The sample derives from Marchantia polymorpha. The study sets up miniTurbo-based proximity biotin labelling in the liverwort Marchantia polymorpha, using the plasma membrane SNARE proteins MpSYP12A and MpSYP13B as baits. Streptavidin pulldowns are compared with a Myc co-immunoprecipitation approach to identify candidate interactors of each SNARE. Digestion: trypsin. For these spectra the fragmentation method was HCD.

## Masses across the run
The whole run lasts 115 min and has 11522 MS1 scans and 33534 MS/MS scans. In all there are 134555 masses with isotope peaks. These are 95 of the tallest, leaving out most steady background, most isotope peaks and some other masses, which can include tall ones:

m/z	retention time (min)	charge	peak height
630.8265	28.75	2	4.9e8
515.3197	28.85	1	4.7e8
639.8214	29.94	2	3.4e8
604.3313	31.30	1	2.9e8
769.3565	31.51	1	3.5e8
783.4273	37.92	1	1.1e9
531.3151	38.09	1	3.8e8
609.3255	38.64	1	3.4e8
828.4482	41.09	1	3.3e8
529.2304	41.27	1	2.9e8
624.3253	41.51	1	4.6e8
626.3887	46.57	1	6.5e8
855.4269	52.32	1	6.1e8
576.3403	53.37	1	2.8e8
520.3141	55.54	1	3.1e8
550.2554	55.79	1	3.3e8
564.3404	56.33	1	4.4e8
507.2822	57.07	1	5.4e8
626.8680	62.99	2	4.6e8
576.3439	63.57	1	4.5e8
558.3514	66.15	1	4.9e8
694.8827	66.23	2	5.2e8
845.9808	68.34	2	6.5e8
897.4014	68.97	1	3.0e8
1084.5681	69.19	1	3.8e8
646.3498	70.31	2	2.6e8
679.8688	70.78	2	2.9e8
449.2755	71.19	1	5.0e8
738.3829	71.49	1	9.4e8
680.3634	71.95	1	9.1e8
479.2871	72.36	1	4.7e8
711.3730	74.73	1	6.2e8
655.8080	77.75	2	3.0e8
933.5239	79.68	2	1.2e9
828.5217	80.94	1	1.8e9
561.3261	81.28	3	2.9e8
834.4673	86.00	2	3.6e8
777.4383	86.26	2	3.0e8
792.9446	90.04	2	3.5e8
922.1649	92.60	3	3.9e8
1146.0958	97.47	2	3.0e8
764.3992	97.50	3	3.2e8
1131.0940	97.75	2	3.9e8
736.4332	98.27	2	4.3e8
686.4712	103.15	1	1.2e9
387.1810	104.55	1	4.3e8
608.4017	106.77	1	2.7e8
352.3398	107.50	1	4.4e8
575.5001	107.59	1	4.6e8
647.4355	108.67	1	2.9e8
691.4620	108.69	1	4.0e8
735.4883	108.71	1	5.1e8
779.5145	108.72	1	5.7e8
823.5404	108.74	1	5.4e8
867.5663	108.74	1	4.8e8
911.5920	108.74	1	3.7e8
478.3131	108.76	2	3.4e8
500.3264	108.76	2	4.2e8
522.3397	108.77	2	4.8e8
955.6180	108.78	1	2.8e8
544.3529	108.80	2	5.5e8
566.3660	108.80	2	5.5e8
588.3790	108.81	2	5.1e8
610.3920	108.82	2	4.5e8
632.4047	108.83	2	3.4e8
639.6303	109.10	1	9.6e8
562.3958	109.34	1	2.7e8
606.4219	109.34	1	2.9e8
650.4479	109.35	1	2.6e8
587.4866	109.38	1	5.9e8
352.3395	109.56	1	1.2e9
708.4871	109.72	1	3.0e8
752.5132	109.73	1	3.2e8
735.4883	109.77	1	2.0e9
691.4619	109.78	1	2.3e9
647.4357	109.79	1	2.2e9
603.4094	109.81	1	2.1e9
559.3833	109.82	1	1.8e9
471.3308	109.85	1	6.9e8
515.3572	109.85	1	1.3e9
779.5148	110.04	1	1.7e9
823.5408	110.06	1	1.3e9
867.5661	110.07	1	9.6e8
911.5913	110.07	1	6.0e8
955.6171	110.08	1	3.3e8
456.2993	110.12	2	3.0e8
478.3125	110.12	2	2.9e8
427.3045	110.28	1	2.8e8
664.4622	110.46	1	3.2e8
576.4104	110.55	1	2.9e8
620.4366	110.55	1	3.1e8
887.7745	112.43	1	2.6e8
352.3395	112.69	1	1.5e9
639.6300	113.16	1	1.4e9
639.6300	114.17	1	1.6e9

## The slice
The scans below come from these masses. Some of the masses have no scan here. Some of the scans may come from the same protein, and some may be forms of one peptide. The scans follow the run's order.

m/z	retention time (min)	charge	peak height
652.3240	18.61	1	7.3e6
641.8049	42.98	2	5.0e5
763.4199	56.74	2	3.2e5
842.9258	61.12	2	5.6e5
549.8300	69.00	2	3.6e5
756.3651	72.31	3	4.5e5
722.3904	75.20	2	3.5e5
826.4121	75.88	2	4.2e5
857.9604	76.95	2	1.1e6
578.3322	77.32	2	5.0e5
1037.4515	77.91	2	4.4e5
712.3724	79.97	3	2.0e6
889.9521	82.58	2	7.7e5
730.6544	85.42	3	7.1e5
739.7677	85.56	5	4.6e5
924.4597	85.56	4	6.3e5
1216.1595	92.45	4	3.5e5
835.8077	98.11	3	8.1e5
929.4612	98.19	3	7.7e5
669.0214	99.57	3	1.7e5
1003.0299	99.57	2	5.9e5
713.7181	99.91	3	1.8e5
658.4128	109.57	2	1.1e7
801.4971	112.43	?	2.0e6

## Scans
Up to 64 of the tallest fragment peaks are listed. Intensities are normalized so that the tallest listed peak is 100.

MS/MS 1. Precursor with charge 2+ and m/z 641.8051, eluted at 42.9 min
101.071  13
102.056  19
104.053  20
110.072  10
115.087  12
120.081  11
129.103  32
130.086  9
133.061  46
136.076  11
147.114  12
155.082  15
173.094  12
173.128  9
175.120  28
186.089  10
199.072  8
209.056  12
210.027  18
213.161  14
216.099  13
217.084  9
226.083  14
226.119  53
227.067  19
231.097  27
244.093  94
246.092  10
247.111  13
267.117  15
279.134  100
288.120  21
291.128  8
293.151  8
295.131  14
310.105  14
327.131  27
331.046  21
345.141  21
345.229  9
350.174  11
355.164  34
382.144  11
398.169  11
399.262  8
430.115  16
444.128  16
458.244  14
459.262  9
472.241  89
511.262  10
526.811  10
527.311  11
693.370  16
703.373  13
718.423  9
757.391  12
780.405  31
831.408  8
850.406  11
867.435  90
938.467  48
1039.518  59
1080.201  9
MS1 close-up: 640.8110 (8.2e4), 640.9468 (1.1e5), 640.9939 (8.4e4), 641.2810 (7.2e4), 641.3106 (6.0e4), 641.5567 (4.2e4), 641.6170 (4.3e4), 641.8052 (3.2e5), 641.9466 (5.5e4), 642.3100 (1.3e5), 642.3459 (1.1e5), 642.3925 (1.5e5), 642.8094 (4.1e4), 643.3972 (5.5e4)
Peak assignments: 175.120: y1, 345.229: y3, 693.370: y6, 780.405: y7, 867.435: y8, 938.467: y9, 1039.518: y10, 244.093: b2, 345.141: b3, 850.406: y8-17, 511.262: y10-18^2, 226.083: b2-18, 227.067: b2-17, 327.131: b3-18, 398.169: b4-18, 216.099: a2, 101.071: imm Q, 120.081: imm F
Interpretation: DQTASSSFNGLR
Reliability: 0.99
Not ruled out: none close

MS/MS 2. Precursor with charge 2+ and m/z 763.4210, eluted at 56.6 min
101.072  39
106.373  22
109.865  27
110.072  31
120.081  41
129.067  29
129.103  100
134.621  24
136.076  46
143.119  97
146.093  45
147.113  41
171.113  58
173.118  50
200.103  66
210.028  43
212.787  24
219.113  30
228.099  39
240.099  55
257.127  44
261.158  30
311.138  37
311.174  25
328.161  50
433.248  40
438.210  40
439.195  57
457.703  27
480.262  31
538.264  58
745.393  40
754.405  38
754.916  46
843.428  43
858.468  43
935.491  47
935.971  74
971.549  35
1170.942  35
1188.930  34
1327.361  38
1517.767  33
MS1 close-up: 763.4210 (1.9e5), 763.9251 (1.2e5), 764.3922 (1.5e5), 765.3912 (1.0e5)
Peak assignments: 147.113: y1, 261.158: y2, 745.393: y7, 858.468: y8, 971.549: y9, 257.127: b2, 328.161: b3, 129.103: y1-18, 240.099: b2-17, 311.138: b3-17, 438.210: b4-18, 439.195: b4-17, 538.264: b5-17, 101.072: a1, 754.405: precursor-18^2, 754.916: precursor-17^2
Interpretation: QQAQVILADGQLNK
Reliability: 0.99
Not ruled out: none close

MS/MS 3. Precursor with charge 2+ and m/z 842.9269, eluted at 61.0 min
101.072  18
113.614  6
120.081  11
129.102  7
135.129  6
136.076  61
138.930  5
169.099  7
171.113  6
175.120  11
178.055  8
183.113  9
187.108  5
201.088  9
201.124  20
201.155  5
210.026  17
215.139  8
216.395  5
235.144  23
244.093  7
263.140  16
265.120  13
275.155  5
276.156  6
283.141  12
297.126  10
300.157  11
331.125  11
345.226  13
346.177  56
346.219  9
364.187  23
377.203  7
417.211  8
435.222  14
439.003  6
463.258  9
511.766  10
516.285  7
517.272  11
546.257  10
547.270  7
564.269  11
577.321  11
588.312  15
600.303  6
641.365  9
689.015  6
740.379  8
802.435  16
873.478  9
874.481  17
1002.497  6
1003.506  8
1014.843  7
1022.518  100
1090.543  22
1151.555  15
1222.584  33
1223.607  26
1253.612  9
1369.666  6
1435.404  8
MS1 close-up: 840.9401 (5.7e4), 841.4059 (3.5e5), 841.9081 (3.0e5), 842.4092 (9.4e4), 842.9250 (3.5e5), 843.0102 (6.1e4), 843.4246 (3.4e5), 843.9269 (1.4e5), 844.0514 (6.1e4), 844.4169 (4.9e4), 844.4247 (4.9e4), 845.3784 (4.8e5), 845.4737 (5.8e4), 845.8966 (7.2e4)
Peak assignments: 276.156: y2, 377.203: y3, 577.321: y5, 740.379: y6, 1022.518: y9, 511.766: y9^2, 1151.555: y10, 1222.584: y11, 201.124: b2, 364.187: b3, 463.258: b4, 129.102: y1-18, 183.113: b2-18, 346.177: b3-18, 516.285: b5-18, 171.113: int(VA), 201.088: int(AE), 215.139: int(IT), 235.144: int(YV-28), 263.140: int(YV), 265.120: int(TY), 283.141: int(PGQ), 300.157: int(VAE), 435.222: int(TYVA), 101.072: imm Q, 136.076: imm Y
Interpretation: VTYVAEPGQYSITEK
Reliability: 0.99
Not ruled out: none close

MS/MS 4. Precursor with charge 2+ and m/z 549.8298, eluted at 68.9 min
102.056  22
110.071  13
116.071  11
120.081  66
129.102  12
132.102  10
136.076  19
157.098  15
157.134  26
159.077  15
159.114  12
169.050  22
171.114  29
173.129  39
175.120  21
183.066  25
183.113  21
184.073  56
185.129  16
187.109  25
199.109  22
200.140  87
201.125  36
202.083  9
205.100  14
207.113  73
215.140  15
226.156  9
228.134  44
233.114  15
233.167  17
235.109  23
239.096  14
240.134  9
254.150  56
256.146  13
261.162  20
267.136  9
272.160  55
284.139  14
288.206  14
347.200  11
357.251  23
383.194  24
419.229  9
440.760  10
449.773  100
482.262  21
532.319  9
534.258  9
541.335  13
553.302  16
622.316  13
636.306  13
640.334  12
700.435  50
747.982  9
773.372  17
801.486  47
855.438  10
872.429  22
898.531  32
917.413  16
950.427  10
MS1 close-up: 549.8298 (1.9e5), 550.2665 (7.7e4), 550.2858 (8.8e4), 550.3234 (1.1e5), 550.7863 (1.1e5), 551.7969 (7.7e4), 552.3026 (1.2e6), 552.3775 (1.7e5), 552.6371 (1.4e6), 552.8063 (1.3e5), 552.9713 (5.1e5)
Peak assignments: 175.120: y1, 288.206: y2, 700.435: y6, 801.486: y7, 898.531: y8, 449.773: y8^2, 201.125: b2, 440.760: y8-18^2, 183.113: b2-18, 173.129: a2, 102.056: imm E
Interpretation: ISPTGELLLR
Reliability: 0.98
Not ruled out: none close

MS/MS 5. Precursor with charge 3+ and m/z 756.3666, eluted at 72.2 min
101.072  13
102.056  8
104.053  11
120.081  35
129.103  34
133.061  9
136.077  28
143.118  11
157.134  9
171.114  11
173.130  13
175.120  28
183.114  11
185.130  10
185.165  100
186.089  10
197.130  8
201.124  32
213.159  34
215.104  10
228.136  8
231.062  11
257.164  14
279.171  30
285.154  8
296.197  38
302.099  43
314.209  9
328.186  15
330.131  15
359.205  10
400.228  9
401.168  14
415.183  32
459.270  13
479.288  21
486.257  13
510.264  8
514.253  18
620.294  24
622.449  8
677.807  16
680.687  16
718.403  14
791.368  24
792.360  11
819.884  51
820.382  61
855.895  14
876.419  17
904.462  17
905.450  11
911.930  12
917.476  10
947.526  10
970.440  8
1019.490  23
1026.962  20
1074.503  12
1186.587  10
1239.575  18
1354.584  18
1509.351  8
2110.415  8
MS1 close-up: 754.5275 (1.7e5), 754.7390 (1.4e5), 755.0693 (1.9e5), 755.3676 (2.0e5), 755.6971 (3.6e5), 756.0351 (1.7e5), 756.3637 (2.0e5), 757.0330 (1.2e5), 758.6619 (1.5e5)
Peak assignments: 175.120: y1, 459.270: y4, 718.403: y6, 904.462: y8, 1019.490: y9, 1239.575: y11, 620.294: y11^2, 1354.584: y12, 677.807: y12^2, 791.368: y15^2, 819.884: y16^2, 876.419: y17^2, 911.930: y18^2, 1026.962: y20^2, 213.159: b2, 328.186: b3, 514.253: b5, 257.164: y2-17, 185.165: a2, 486.257: a5, 143.118: int(IG-28), 157.134: int(AI-28), 171.114: int(IG), 185.130: int(AI), 186.089: int(NA), 215.104: int(VD), 228.136: int(AGV), 231.062: int(DD), 285.154: int(NAV), 302.099: int(DDA), 330.131: int(VDD), 401.168: int(VDDA), 415.183: int(DDAI), 104.053: imm M, 136.077: imm Y, 820.382: y16^2 iso1
Interpretation: IVDDAIGAGVDGYDADMKNAVR isolated at M+2
Reliability: 0.99
Not ruled out: none close

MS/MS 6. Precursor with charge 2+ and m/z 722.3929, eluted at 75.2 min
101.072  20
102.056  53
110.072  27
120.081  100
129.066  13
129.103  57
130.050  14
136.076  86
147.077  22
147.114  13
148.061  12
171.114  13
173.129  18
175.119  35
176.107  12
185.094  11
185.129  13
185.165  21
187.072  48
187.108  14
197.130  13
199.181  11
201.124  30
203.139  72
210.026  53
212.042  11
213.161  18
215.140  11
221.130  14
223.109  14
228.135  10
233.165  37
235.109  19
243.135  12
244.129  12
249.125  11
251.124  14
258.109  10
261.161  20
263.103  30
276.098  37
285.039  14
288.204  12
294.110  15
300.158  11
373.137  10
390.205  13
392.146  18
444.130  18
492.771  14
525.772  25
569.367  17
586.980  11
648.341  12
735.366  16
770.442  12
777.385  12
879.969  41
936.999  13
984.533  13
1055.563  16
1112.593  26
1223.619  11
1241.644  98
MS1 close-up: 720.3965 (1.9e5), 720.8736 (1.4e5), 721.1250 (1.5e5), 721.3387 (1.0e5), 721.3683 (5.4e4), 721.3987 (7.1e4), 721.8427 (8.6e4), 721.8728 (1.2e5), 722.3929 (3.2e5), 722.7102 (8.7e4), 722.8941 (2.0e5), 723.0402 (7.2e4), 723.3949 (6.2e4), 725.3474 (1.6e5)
Peak assignments: 203.139: y2, 569.367: b5, 770.442: b8, 984.533: b10, 492.771: b10^2, 1055.563: b11, 1112.593: b12, 1241.644: b13, 185.129: y2-18, 1223.619: b13-18, 102.056: imm E
Interpretation: KLDVLGGSVDAGEIA
Reliability: 0.80
Not ruled out: none close

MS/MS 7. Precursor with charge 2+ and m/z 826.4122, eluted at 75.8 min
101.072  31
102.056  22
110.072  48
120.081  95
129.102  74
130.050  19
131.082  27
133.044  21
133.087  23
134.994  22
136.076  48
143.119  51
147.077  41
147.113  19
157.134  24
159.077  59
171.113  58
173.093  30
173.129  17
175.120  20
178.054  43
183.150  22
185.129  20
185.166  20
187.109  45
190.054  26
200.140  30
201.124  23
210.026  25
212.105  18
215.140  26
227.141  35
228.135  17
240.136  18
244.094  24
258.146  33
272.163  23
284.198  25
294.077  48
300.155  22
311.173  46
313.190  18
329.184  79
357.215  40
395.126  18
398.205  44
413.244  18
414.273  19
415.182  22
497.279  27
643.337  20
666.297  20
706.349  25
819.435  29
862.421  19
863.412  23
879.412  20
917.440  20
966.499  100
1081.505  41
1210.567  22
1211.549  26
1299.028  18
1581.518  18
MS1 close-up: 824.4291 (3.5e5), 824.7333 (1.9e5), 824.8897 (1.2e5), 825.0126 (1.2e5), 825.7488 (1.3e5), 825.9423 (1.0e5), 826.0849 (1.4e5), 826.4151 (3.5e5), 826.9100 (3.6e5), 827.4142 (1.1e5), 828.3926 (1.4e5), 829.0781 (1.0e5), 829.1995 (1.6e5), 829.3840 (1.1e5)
Peak assignments: 398.205: y3, 497.279: y4, 966.499: y9, 1081.505: y10, 1210.567: y11, 159.077: b2, 272.163: b3, 329.184: b4, 130.050: y1-18, 311.173: b4-18, 131.082: a2, 284.198: int(LGL), 300.155: int(GLE), 413.244: int(LGLE), 415.182: int(GLED), 102.056: imm E, 110.072: imm H
Interpretation: SALGLEDPEAATVHIE
Reliability: 0.99
Not ruled out: none close

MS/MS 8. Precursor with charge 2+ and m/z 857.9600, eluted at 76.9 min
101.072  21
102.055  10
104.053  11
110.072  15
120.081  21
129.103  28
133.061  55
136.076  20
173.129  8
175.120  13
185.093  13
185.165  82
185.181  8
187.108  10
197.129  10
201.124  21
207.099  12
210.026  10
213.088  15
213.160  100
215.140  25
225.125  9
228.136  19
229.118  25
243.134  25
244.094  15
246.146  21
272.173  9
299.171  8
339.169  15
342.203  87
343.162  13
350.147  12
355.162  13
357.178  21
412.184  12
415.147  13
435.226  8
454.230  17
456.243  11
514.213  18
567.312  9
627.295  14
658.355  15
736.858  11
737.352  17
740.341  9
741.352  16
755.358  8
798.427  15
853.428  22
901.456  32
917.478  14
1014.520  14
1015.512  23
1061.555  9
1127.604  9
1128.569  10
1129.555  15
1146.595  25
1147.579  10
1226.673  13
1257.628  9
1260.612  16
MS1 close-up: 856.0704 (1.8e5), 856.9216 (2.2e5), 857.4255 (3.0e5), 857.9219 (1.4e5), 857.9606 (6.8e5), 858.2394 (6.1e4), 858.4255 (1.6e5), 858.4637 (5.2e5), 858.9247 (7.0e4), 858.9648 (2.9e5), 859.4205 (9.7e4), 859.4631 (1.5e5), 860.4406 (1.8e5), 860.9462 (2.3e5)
Peak assignments: 133.061: y1, 246.146: y2, 798.427: y7, 1146.595: y10, 1260.612: y11, 213.160: b2, 342.203: b3, 917.478: b8, 1014.520: b9, 1127.604: b10, 1226.673: b11, 229.118: y2-17, 343.162: y3-18, 1128.569: y10-18, 1129.555: y10-17, 185.165: a2, 215.140: int(LE-28), 243.134: int(LE), 244.094: int(QD), 357.178: int(EIN), 454.230: int(EINP), 456.243: int(IVQD), 101.072: imm Q, 102.055: imm E, 110.072: imm H
Interpretation: VLEINPNHPIVQDLN
Reliability: 0.99
Not ruled out: none close

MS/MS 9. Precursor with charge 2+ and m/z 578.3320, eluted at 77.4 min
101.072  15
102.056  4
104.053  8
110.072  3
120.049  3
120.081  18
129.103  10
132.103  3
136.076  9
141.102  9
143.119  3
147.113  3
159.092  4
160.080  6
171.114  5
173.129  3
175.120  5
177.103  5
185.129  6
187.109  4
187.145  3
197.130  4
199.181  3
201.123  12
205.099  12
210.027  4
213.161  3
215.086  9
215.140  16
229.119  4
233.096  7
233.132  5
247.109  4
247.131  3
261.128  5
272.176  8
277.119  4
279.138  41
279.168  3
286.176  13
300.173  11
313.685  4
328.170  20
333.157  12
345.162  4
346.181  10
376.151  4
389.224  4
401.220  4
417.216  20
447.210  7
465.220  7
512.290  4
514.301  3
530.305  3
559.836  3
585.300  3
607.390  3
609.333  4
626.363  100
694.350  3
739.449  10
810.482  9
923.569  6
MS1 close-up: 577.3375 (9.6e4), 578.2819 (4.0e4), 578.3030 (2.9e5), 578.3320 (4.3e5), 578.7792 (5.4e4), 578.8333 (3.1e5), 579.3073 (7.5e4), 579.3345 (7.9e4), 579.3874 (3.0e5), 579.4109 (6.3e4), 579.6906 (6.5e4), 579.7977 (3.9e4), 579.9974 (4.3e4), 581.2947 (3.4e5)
Peak assignments: 175.120: y1, 626.363: y6, 313.685: y6^2, 739.449: y7, 810.482: y8, 923.569: y9, 233.096: b2, 346.181: b3, 417.216: b4, 530.305: b5, 215.086: b2-18, 328.170: b3-18, 512.290: b5-18, 205.099: a2, 389.224: a4, 173.129: int(SL-28), 185.129: int(LA), 187.145: int(TL-28), 197.130: int(TL-18), 201.123: int(SL), 215.140: int(TL), 286.176: int(TLA), 104.053: imm M
Interpretation: MTLAIPGPSLR
Reliability: 0.99
Not ruled out: none close

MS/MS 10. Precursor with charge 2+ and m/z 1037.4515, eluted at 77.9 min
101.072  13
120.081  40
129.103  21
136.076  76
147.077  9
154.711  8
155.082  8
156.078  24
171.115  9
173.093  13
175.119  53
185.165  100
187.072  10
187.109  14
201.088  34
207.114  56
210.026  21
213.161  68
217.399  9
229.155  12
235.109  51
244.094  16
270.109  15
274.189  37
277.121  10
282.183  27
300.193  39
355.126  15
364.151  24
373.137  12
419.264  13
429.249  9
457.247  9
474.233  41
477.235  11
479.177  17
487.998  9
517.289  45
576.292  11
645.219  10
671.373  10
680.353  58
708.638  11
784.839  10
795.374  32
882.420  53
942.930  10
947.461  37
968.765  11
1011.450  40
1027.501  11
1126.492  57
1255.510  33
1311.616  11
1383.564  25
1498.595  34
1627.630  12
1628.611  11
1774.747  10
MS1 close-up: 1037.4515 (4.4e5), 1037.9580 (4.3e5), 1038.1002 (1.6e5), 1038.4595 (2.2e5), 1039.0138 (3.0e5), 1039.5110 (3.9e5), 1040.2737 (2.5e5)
Peak assignments: 175.119: y1, 274.189: y2, 517.289: y4, 680.353: y5, 795.374: y6, 882.420: y7, 1011.450: y8, 1126.492: y9, 1255.510: y10, 1383.564: y11, 1498.595: y12, 1627.630: y13, 1774.747: y14, 213.161: b2, 300.193: b3, 576.292: b5, 282.183: b3-18, 429.249: b4-18, 185.165: a2, 187.109: int(VS), 207.114: int(SF-28), 235.109: int(SF), 244.094: int(DQ), 277.121: int(FE), 355.126: int(EDQ-18), 364.151: int(SFE), 373.137: int(EDQ), 479.177: int(SFED), 101.072: imm Q, 120.081: imm F, 136.076: imm Y
Interpretation: IVSFEDQEDESDYGWVR
Reliability: 0.99
Not ruled out: none close

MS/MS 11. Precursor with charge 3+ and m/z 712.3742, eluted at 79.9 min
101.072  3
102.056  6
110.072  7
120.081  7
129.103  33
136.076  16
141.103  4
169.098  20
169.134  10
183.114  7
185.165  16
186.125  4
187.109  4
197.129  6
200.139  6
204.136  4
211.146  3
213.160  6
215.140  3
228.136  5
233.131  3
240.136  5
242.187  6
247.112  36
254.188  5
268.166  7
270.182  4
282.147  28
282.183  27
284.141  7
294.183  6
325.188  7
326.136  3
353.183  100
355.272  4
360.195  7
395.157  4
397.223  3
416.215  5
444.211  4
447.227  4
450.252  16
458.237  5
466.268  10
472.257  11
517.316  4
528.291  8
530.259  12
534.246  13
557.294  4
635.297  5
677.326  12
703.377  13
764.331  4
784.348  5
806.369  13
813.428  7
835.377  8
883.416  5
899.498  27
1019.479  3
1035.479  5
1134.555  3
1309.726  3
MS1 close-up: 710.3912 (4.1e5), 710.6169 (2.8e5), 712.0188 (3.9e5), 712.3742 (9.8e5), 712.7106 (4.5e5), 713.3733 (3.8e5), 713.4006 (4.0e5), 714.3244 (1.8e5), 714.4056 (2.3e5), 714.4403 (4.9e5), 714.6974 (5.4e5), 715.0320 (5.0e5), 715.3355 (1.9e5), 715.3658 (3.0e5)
Peak assignments: 204.136: y2, 416.215: y4, 530.259: y6, 677.326: y7, 806.369: y8, 1019.479: y10, 242.187: b2, 355.272: b3, 129.103: y1-18, 186.125: y2-18, 187.109: y2-17, 169.134: b3-18^2, 102.056: imm E, 120.081: imm F, 136.076: imm Y
Interpretation: IKLPGLYETTNVEFGGPDGK
Reliability: 0.90
Not ruled out: none close

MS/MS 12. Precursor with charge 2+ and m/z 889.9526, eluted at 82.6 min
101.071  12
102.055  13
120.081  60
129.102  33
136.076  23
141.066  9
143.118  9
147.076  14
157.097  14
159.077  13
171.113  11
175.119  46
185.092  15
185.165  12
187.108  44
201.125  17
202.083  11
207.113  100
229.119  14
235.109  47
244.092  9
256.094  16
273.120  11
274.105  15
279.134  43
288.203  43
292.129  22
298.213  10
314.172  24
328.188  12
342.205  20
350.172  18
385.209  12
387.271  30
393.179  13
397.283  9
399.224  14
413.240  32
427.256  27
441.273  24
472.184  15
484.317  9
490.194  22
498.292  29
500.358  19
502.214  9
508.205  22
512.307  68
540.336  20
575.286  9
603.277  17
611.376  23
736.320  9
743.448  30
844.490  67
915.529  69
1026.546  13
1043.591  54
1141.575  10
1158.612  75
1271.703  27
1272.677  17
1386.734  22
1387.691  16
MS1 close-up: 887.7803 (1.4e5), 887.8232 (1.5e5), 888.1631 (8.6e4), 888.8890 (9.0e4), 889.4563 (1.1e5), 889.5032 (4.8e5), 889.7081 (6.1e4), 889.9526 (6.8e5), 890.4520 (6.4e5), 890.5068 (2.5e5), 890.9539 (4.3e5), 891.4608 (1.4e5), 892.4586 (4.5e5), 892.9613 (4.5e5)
Peak assignments: 175.119: y1, 288.203: y2, 387.271: y3, 500.358: y4, 743.448: y6, 844.490: y7, 915.529: y8, 1043.591: y9, 1158.612: y10, 1271.703: y11, 1386.734: y12, 235.109: b2, 292.129: b3, 393.179: b4, 508.205: b5, 736.320: b7, 1026.546: y9-17, 1141.575: y10-17, 490.194: b5-18, 603.277: b6-18, 207.113: a2, 141.066: int(GT-18), 159.077: int(GT), 201.125: int(DL-28), 229.119: int(DL), 244.092: int(DQ), 256.094: int(GTD-18), 274.105: int(GTD), 342.205: int(ELV), 101.071: imm Q, 102.055: imm E, 120.081: imm F
Interpretation: SFGTDLDQATNELVIR
Reliability: 0.99
Not ruled out: none close

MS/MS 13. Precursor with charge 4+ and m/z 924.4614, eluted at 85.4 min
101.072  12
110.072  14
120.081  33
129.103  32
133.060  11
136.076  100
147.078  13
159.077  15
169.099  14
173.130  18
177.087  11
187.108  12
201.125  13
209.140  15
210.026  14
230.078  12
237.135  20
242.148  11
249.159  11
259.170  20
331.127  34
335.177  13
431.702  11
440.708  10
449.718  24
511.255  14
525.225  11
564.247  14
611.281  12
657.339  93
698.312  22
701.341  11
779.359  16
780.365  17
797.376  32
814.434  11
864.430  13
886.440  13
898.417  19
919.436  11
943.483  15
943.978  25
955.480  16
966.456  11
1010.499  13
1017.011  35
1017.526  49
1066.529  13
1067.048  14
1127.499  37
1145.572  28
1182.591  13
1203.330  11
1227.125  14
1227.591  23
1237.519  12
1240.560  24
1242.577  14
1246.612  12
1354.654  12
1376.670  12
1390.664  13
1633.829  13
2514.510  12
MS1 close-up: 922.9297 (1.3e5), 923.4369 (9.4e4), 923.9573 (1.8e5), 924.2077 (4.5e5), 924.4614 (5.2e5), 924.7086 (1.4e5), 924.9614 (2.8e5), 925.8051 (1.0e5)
Peak assignments: 335.177: y3, 657.339: y7, 943.483: y18^2, 1017.011: y19^2, 1145.572: y22^2, 1227.125: y23^2, 1066.529: y31^3, 237.135: b2, 611.281: b6, 698.312: b7, 797.376: b8, 898.417: b9, 449.718: b9^2, 1127.499: b12, 564.247: b12^2, 1240.560: b13, 1182.591: b23^2, 129.103: y1-18, 187.108: y2-17, 779.359: b8-18, 440.708: b9-18^2, 209.140: a2, 919.436: precursor-18^4, 159.077: int(TG), 173.130: int(VT-28), 201.125: int(VT), 230.078: int(GGD), 331.127: int(ENS), 110.072: imm H, 120.081: imm F, 136.076: imm Y, 780.365: b8-18 iso1, 943.978: y18^2 iso1
Interpretation: HVTTGDSVTGGDLYGTVFENSLIEHHIGVPPGAMGK isolated at M+2
Reliability: 0.90
Not ruled out: none close

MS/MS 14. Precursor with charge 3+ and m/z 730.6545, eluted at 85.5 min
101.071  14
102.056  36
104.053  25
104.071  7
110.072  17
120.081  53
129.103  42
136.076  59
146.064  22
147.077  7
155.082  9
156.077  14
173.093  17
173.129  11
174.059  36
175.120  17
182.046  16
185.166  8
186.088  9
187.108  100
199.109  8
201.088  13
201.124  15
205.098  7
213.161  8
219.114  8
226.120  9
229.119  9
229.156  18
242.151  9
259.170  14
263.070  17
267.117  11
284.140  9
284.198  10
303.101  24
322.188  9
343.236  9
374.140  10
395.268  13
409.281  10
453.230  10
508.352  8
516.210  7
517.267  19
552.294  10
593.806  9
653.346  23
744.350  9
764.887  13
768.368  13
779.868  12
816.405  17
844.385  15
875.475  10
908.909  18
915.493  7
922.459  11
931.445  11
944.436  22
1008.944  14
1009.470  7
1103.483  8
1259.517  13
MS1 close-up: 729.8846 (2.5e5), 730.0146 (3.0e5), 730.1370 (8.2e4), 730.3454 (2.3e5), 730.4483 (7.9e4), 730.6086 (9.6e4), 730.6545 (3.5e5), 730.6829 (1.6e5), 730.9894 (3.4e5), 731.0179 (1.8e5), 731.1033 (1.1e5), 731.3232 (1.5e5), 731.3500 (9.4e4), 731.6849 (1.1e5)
Peak assignments: 175.120: y1, 322.188: y2, 453.230: y3, 552.294: y4, 653.346: y5, 768.368: y6, 931.445: y7, 1103.483: y9, 744.350: y12^2, 779.868: y13^2, 844.385: y14^2, 908.909: y15^2, 944.436: y16^2, 1008.944: y17^2, 174.059: b1, 303.101: b2, 374.140: b3, 1259.517: b11, 146.064: a1, 173.093: int(EA-28), 173.129: int(TV-28), 201.088: int(EA), 201.124: int(TV), 229.119: int(DL), 102.056: imm E, 104.053: imm M, 120.081: imm F, 136.076: imm Y
Interpretation: (ac)-MEAEEARDLGDYDTVMFR
Reliability: 0.99
Not ruled out: none close

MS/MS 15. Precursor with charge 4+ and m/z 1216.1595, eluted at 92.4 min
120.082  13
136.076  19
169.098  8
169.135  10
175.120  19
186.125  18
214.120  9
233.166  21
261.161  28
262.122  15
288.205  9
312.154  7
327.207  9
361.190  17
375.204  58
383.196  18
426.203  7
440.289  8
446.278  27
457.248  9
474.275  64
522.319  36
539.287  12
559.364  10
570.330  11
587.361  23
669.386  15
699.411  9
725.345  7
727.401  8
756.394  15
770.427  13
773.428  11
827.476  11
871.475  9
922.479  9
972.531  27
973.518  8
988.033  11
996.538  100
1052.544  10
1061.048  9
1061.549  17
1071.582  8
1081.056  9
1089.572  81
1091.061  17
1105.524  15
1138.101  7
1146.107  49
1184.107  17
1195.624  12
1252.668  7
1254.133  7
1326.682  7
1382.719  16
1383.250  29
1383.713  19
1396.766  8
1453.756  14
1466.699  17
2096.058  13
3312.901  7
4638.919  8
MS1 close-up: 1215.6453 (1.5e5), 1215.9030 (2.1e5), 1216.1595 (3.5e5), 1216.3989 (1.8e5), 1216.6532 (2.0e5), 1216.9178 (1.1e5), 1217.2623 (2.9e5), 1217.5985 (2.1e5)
Peak assignments: no assignments
Interpretation: unassigned

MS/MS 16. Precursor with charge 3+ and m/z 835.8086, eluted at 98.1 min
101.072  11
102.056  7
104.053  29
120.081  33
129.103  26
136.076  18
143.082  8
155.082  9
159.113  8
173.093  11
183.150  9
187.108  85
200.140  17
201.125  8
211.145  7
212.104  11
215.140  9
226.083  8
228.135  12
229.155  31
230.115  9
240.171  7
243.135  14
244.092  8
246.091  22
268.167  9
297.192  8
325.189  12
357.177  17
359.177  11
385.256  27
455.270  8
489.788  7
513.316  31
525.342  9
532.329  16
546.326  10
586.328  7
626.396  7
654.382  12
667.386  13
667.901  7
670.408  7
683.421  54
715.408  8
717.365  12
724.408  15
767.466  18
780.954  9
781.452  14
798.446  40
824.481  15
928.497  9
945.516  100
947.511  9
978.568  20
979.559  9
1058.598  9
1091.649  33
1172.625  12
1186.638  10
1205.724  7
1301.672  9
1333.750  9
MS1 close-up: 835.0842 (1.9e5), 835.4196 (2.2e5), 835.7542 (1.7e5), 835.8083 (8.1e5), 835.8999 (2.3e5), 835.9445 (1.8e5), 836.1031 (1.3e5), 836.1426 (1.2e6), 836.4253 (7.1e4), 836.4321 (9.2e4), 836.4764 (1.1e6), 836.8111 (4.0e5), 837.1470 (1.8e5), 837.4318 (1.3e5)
Peak assignments: 229.155: y2, 385.256: y3, 513.316: y4, 626.396: y5, 683.421: y6, 798.446: y7, 945.516: y8, 1058.598: y9, 1172.625: y10, 1301.672: y11, 525.342: b5, 654.382: b6, 767.466: b7, 824.481: b8, 978.568: b10, 489.788: b10^2, 1091.649: b11, 546.326: b11^2, 1333.750: b13, 667.386: b13^2, 724.408: b14^2, 780.954: b15^2, 211.145: y2-18, 928.497: y8-17, 715.408: b14-18^2, 155.082: int(GP), 159.113: int(SV-28), 187.108: int(SV), 200.140: int(NI-28), 201.125: int(LS), 212.104: int(GPG), 215.140: int(EL-28), 226.083: int(EN-18), 228.135: int(NI), 243.135: int(EL), 244.092: int(EN), 268.167: int(LGP), 325.189: int(LGPG), 357.177: int(LEN), 455.270: int(GIQR), 101.072: imm Q, 102.056: imm E, 120.081: imm F, 781.452: b15^2 iso1
Interpretation: KPLSVELGPGILENIFDGIQRPL
Reliability: 0.99
Not ruled out: none close

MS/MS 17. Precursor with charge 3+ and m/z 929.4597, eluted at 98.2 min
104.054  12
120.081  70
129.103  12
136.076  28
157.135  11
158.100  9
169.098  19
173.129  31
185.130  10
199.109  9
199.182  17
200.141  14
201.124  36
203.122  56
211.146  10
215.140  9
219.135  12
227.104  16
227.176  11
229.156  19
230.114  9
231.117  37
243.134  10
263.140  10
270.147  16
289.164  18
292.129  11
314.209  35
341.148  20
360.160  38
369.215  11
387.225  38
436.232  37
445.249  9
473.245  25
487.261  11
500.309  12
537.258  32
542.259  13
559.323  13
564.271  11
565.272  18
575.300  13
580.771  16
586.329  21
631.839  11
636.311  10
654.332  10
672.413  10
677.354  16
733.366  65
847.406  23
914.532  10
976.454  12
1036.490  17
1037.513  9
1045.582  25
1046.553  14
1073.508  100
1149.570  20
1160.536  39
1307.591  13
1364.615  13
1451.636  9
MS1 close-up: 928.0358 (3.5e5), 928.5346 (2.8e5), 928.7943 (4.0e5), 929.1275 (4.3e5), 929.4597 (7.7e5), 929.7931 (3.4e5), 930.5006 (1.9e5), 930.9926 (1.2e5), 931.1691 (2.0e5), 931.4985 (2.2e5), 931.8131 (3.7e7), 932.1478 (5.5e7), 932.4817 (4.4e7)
Peak assignments: 289.164: y3, 436.232: y4, 565.272: y5, 636.311: y6, 733.366: y7, 847.406: y8, 976.454: y9, 1073.508: y10, 537.258: y10^2, 1160.536: y11, 580.771: y11^2, 1307.591: y12, 1364.615: y13, 1451.636: y14, 231.117: b2, 360.160: b3, 473.245: b4, 586.329: b5, 1036.490: b9, 1149.570: b10, 203.122: a2, 445.249: a4, 157.135: int(AL-28), 169.098: int(PA), 185.130: int(AL), 199.109: int(PE-28), 199.182: int(LL-28), 215.140: int(EL-28), 227.104: int(PE), 227.176: int(LL), 243.134: int(EL), 292.129: int(SGF), 341.148: int(PEN), 104.054: imm M, 120.081: imm F, 136.076: imm Y
Interpretation: MVELLYDTALLASGFSPENPAEFGGR isolated at M+2
Reliability: 0.99
Not ruled out: none close

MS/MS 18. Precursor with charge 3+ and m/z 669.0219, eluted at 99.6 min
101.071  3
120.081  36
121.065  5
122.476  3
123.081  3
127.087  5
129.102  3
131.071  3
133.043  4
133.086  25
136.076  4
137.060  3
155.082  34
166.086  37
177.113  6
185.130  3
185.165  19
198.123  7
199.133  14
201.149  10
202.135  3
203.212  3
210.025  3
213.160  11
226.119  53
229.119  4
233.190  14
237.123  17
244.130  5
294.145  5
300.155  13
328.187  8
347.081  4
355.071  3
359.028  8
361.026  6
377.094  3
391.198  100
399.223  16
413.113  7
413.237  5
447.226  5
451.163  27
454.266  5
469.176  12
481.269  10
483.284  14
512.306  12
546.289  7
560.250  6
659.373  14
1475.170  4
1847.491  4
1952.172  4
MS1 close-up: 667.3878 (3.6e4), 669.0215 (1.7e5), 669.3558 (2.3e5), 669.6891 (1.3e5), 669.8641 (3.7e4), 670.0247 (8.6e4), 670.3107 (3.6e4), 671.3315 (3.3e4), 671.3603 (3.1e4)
Peak assignments: 166.086: y1, 237.123: y2, 294.145: y3, 391.198: y4, 213.160: b2, 328.187: b3, 399.223: b4, 512.306: b5, 659.373: b6, 185.165: a2, 127.087: int(PG-28), 155.082: int(PG), 185.130: int(AL), 226.119: int(PGA), 229.119: int(LD), 300.155: int(LDA), 413.237: int(LDAL), 447.226: int(DALF), 454.266: int(PSVLG), 120.081: imm F, 133.043: imm C(cam)
Interpretation: VLDALFPSVLGGTC(cam)AIPGAF
Reliability: 0.90
Not ruled out: none close

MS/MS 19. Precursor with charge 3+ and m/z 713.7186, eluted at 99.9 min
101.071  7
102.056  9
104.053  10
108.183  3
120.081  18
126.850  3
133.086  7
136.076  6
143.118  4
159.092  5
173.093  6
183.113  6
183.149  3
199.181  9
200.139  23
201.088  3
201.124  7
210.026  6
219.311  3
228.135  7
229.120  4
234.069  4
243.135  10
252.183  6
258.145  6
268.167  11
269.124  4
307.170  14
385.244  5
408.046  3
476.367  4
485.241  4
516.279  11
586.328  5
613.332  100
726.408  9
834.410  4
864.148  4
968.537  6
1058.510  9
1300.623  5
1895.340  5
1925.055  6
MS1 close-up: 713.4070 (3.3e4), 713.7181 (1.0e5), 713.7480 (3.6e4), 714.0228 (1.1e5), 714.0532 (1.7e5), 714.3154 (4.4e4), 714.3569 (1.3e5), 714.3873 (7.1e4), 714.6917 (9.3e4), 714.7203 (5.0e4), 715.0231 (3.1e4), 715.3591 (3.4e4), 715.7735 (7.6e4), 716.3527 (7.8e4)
Peak assignments: 516.279: y5, 613.332: y6, 307.170: y6^2, 726.408: y7, 968.537: y9, 173.093: b2, 385.244: b4, 1058.510: b10, 1300.623: b12, 268.167: b3-18, 200.139: int(VQ-28), 201.124: int(LD-28), 228.135: int(VQ), 229.120: int(LD), 243.135: int(LE), 101.071: imm Q, 102.056: imm E, 104.053: imm M
Interpretation: ATLVQALDDMLEILPPGQSK
Reliability: 0.90
Not ruled out: none close

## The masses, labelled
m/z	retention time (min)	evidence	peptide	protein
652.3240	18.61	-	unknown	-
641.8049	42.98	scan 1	DQTASSSFNGLR	SMP-30/Gluconolactonase/LRE-like region domain-containing protein (A0A2R6WNE1)
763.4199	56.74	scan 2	QQAQVILADGQLNK	Uncharacterized protein (A0A176VYW6)
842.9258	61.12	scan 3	VTYVAEPGQYSITEK	V-type proton ATPase catalytic subunit A (A0A176VMB8)
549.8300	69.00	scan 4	ISPTGELLLR	SMP-30/Gluconolactonase/LRE-like region domain-containing protein (A0A2R6WNE1)
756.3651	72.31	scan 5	IVDDAIGAGVDGYDADMKNAVR isolated at M+2	Uncharacterized protein (A0A176VYW6)
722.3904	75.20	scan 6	KLDVLGGSVDAGEIA (uncertain)	Uncharacterized protein (A0A176VYW6), if the peptide is right
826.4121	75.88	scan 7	SALGLEDPEAATVHIE	Uncharacterized protein (A0A176VYW6)
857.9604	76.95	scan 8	VLEINPNHPIVQDLN	Histidine kinase/HSP90-like ATPase domain-containing protein (A0A176VSW0)
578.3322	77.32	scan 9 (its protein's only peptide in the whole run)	MTLAIPGPSLR	Uncharacterized protein (A0A176W788) (rests on one peptide)
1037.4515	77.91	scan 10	IVSFEDQEDESDYGWVR	V-type proton ATPase catalytic subunit A (A0A176VMB8)
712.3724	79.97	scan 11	IKLPGLYETTNVEFGGPDGK	SMP-30/Gluconolactonase/LRE-like region domain-containing protein (A0A2R6WNE1)
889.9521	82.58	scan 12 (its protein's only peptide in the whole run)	SFGTDLDQATNELVIR	Glucose-6-phosphate 1-dehydrogenase (A0A176WCP8) (rests on one peptide)
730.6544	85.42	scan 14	(ac)-MEAEEARDLGDYDTVMFR	NADH dehydrogenase [ubiquinone] 1 alpha subcomplex subunit 11 (A0A176W9C0)
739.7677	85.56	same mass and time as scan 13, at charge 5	HVTTGDSVTGGDLYGTVFENSLIEHHIGVPPGAMGK isolated at M+2	V-type proton ATPase catalytic subunit A (A0A176VMB8)
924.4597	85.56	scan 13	HVTTGDSVTGGDLYGTVFENSLIEHHIGVPPGAMGK isolated at M+2	V-type proton ATPase catalytic subunit A (A0A176VMB8)
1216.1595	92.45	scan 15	unknown	-
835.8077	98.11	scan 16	KPLSVELGPGILENIFDGIQRPL	V-type proton ATPase catalytic subunit A (A0A176VMB8)
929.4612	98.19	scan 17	MVELLYDTALLASGFSPENPAEFGGR isolated at M+2	Histidine kinase/HSP90-like ATPase domain-containing protein (A0A176VSW0)
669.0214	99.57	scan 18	VLDALFPSVLGGTC(cam)AIPGAF	V-type proton ATPase catalytic subunit A (A0A176VMB8)
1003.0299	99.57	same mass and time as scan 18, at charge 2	VLDALFPSVLGGTC(cam)AIPGAF	V-type proton ATPase catalytic subunit A (A0A176VMB8)
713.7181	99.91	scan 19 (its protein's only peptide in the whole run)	ATLVQALDDMLEILPPGQSK	Uncharacterized protein (A0A176WC84) (rests on one peptide)
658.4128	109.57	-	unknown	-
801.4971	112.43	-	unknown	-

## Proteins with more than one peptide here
- Scans 1, 4 and 11: 3 peptides of SMP-30/Gluconolactonase/LRE-like region domain-containing protein (MARPO_0040s0001, A0A2R6WNE1). These scans cover residues 92-103 and 304-333 of its 370 residues.
- Scans 2, 5 and 7: 3 peptides of Uncharacterized protein (AXG93_1712s1150, A0A176VYW6). These scans cover residues 230-245, 577-598 and 788-801 of its 1023 residues. Scan 6 may belong here too.
- Scans 3, 10, 13, 16 and 18: 5 peptides of V-type proton ATPase catalytic subunit A (AXG93_3506s1250, A0A176VMB8). These scans cover residues 9-25, 121-143, 176-226 and 269-288 of its 1372 residues.
- Scans 8 and 17: 2 peptides of Histidine kinase/HSP90-like ATPase domain-containing protein (AXG93_1217s1120, A0A176VSW0). These scans cover residues 728-742 and 757-782 of its 1444 residues.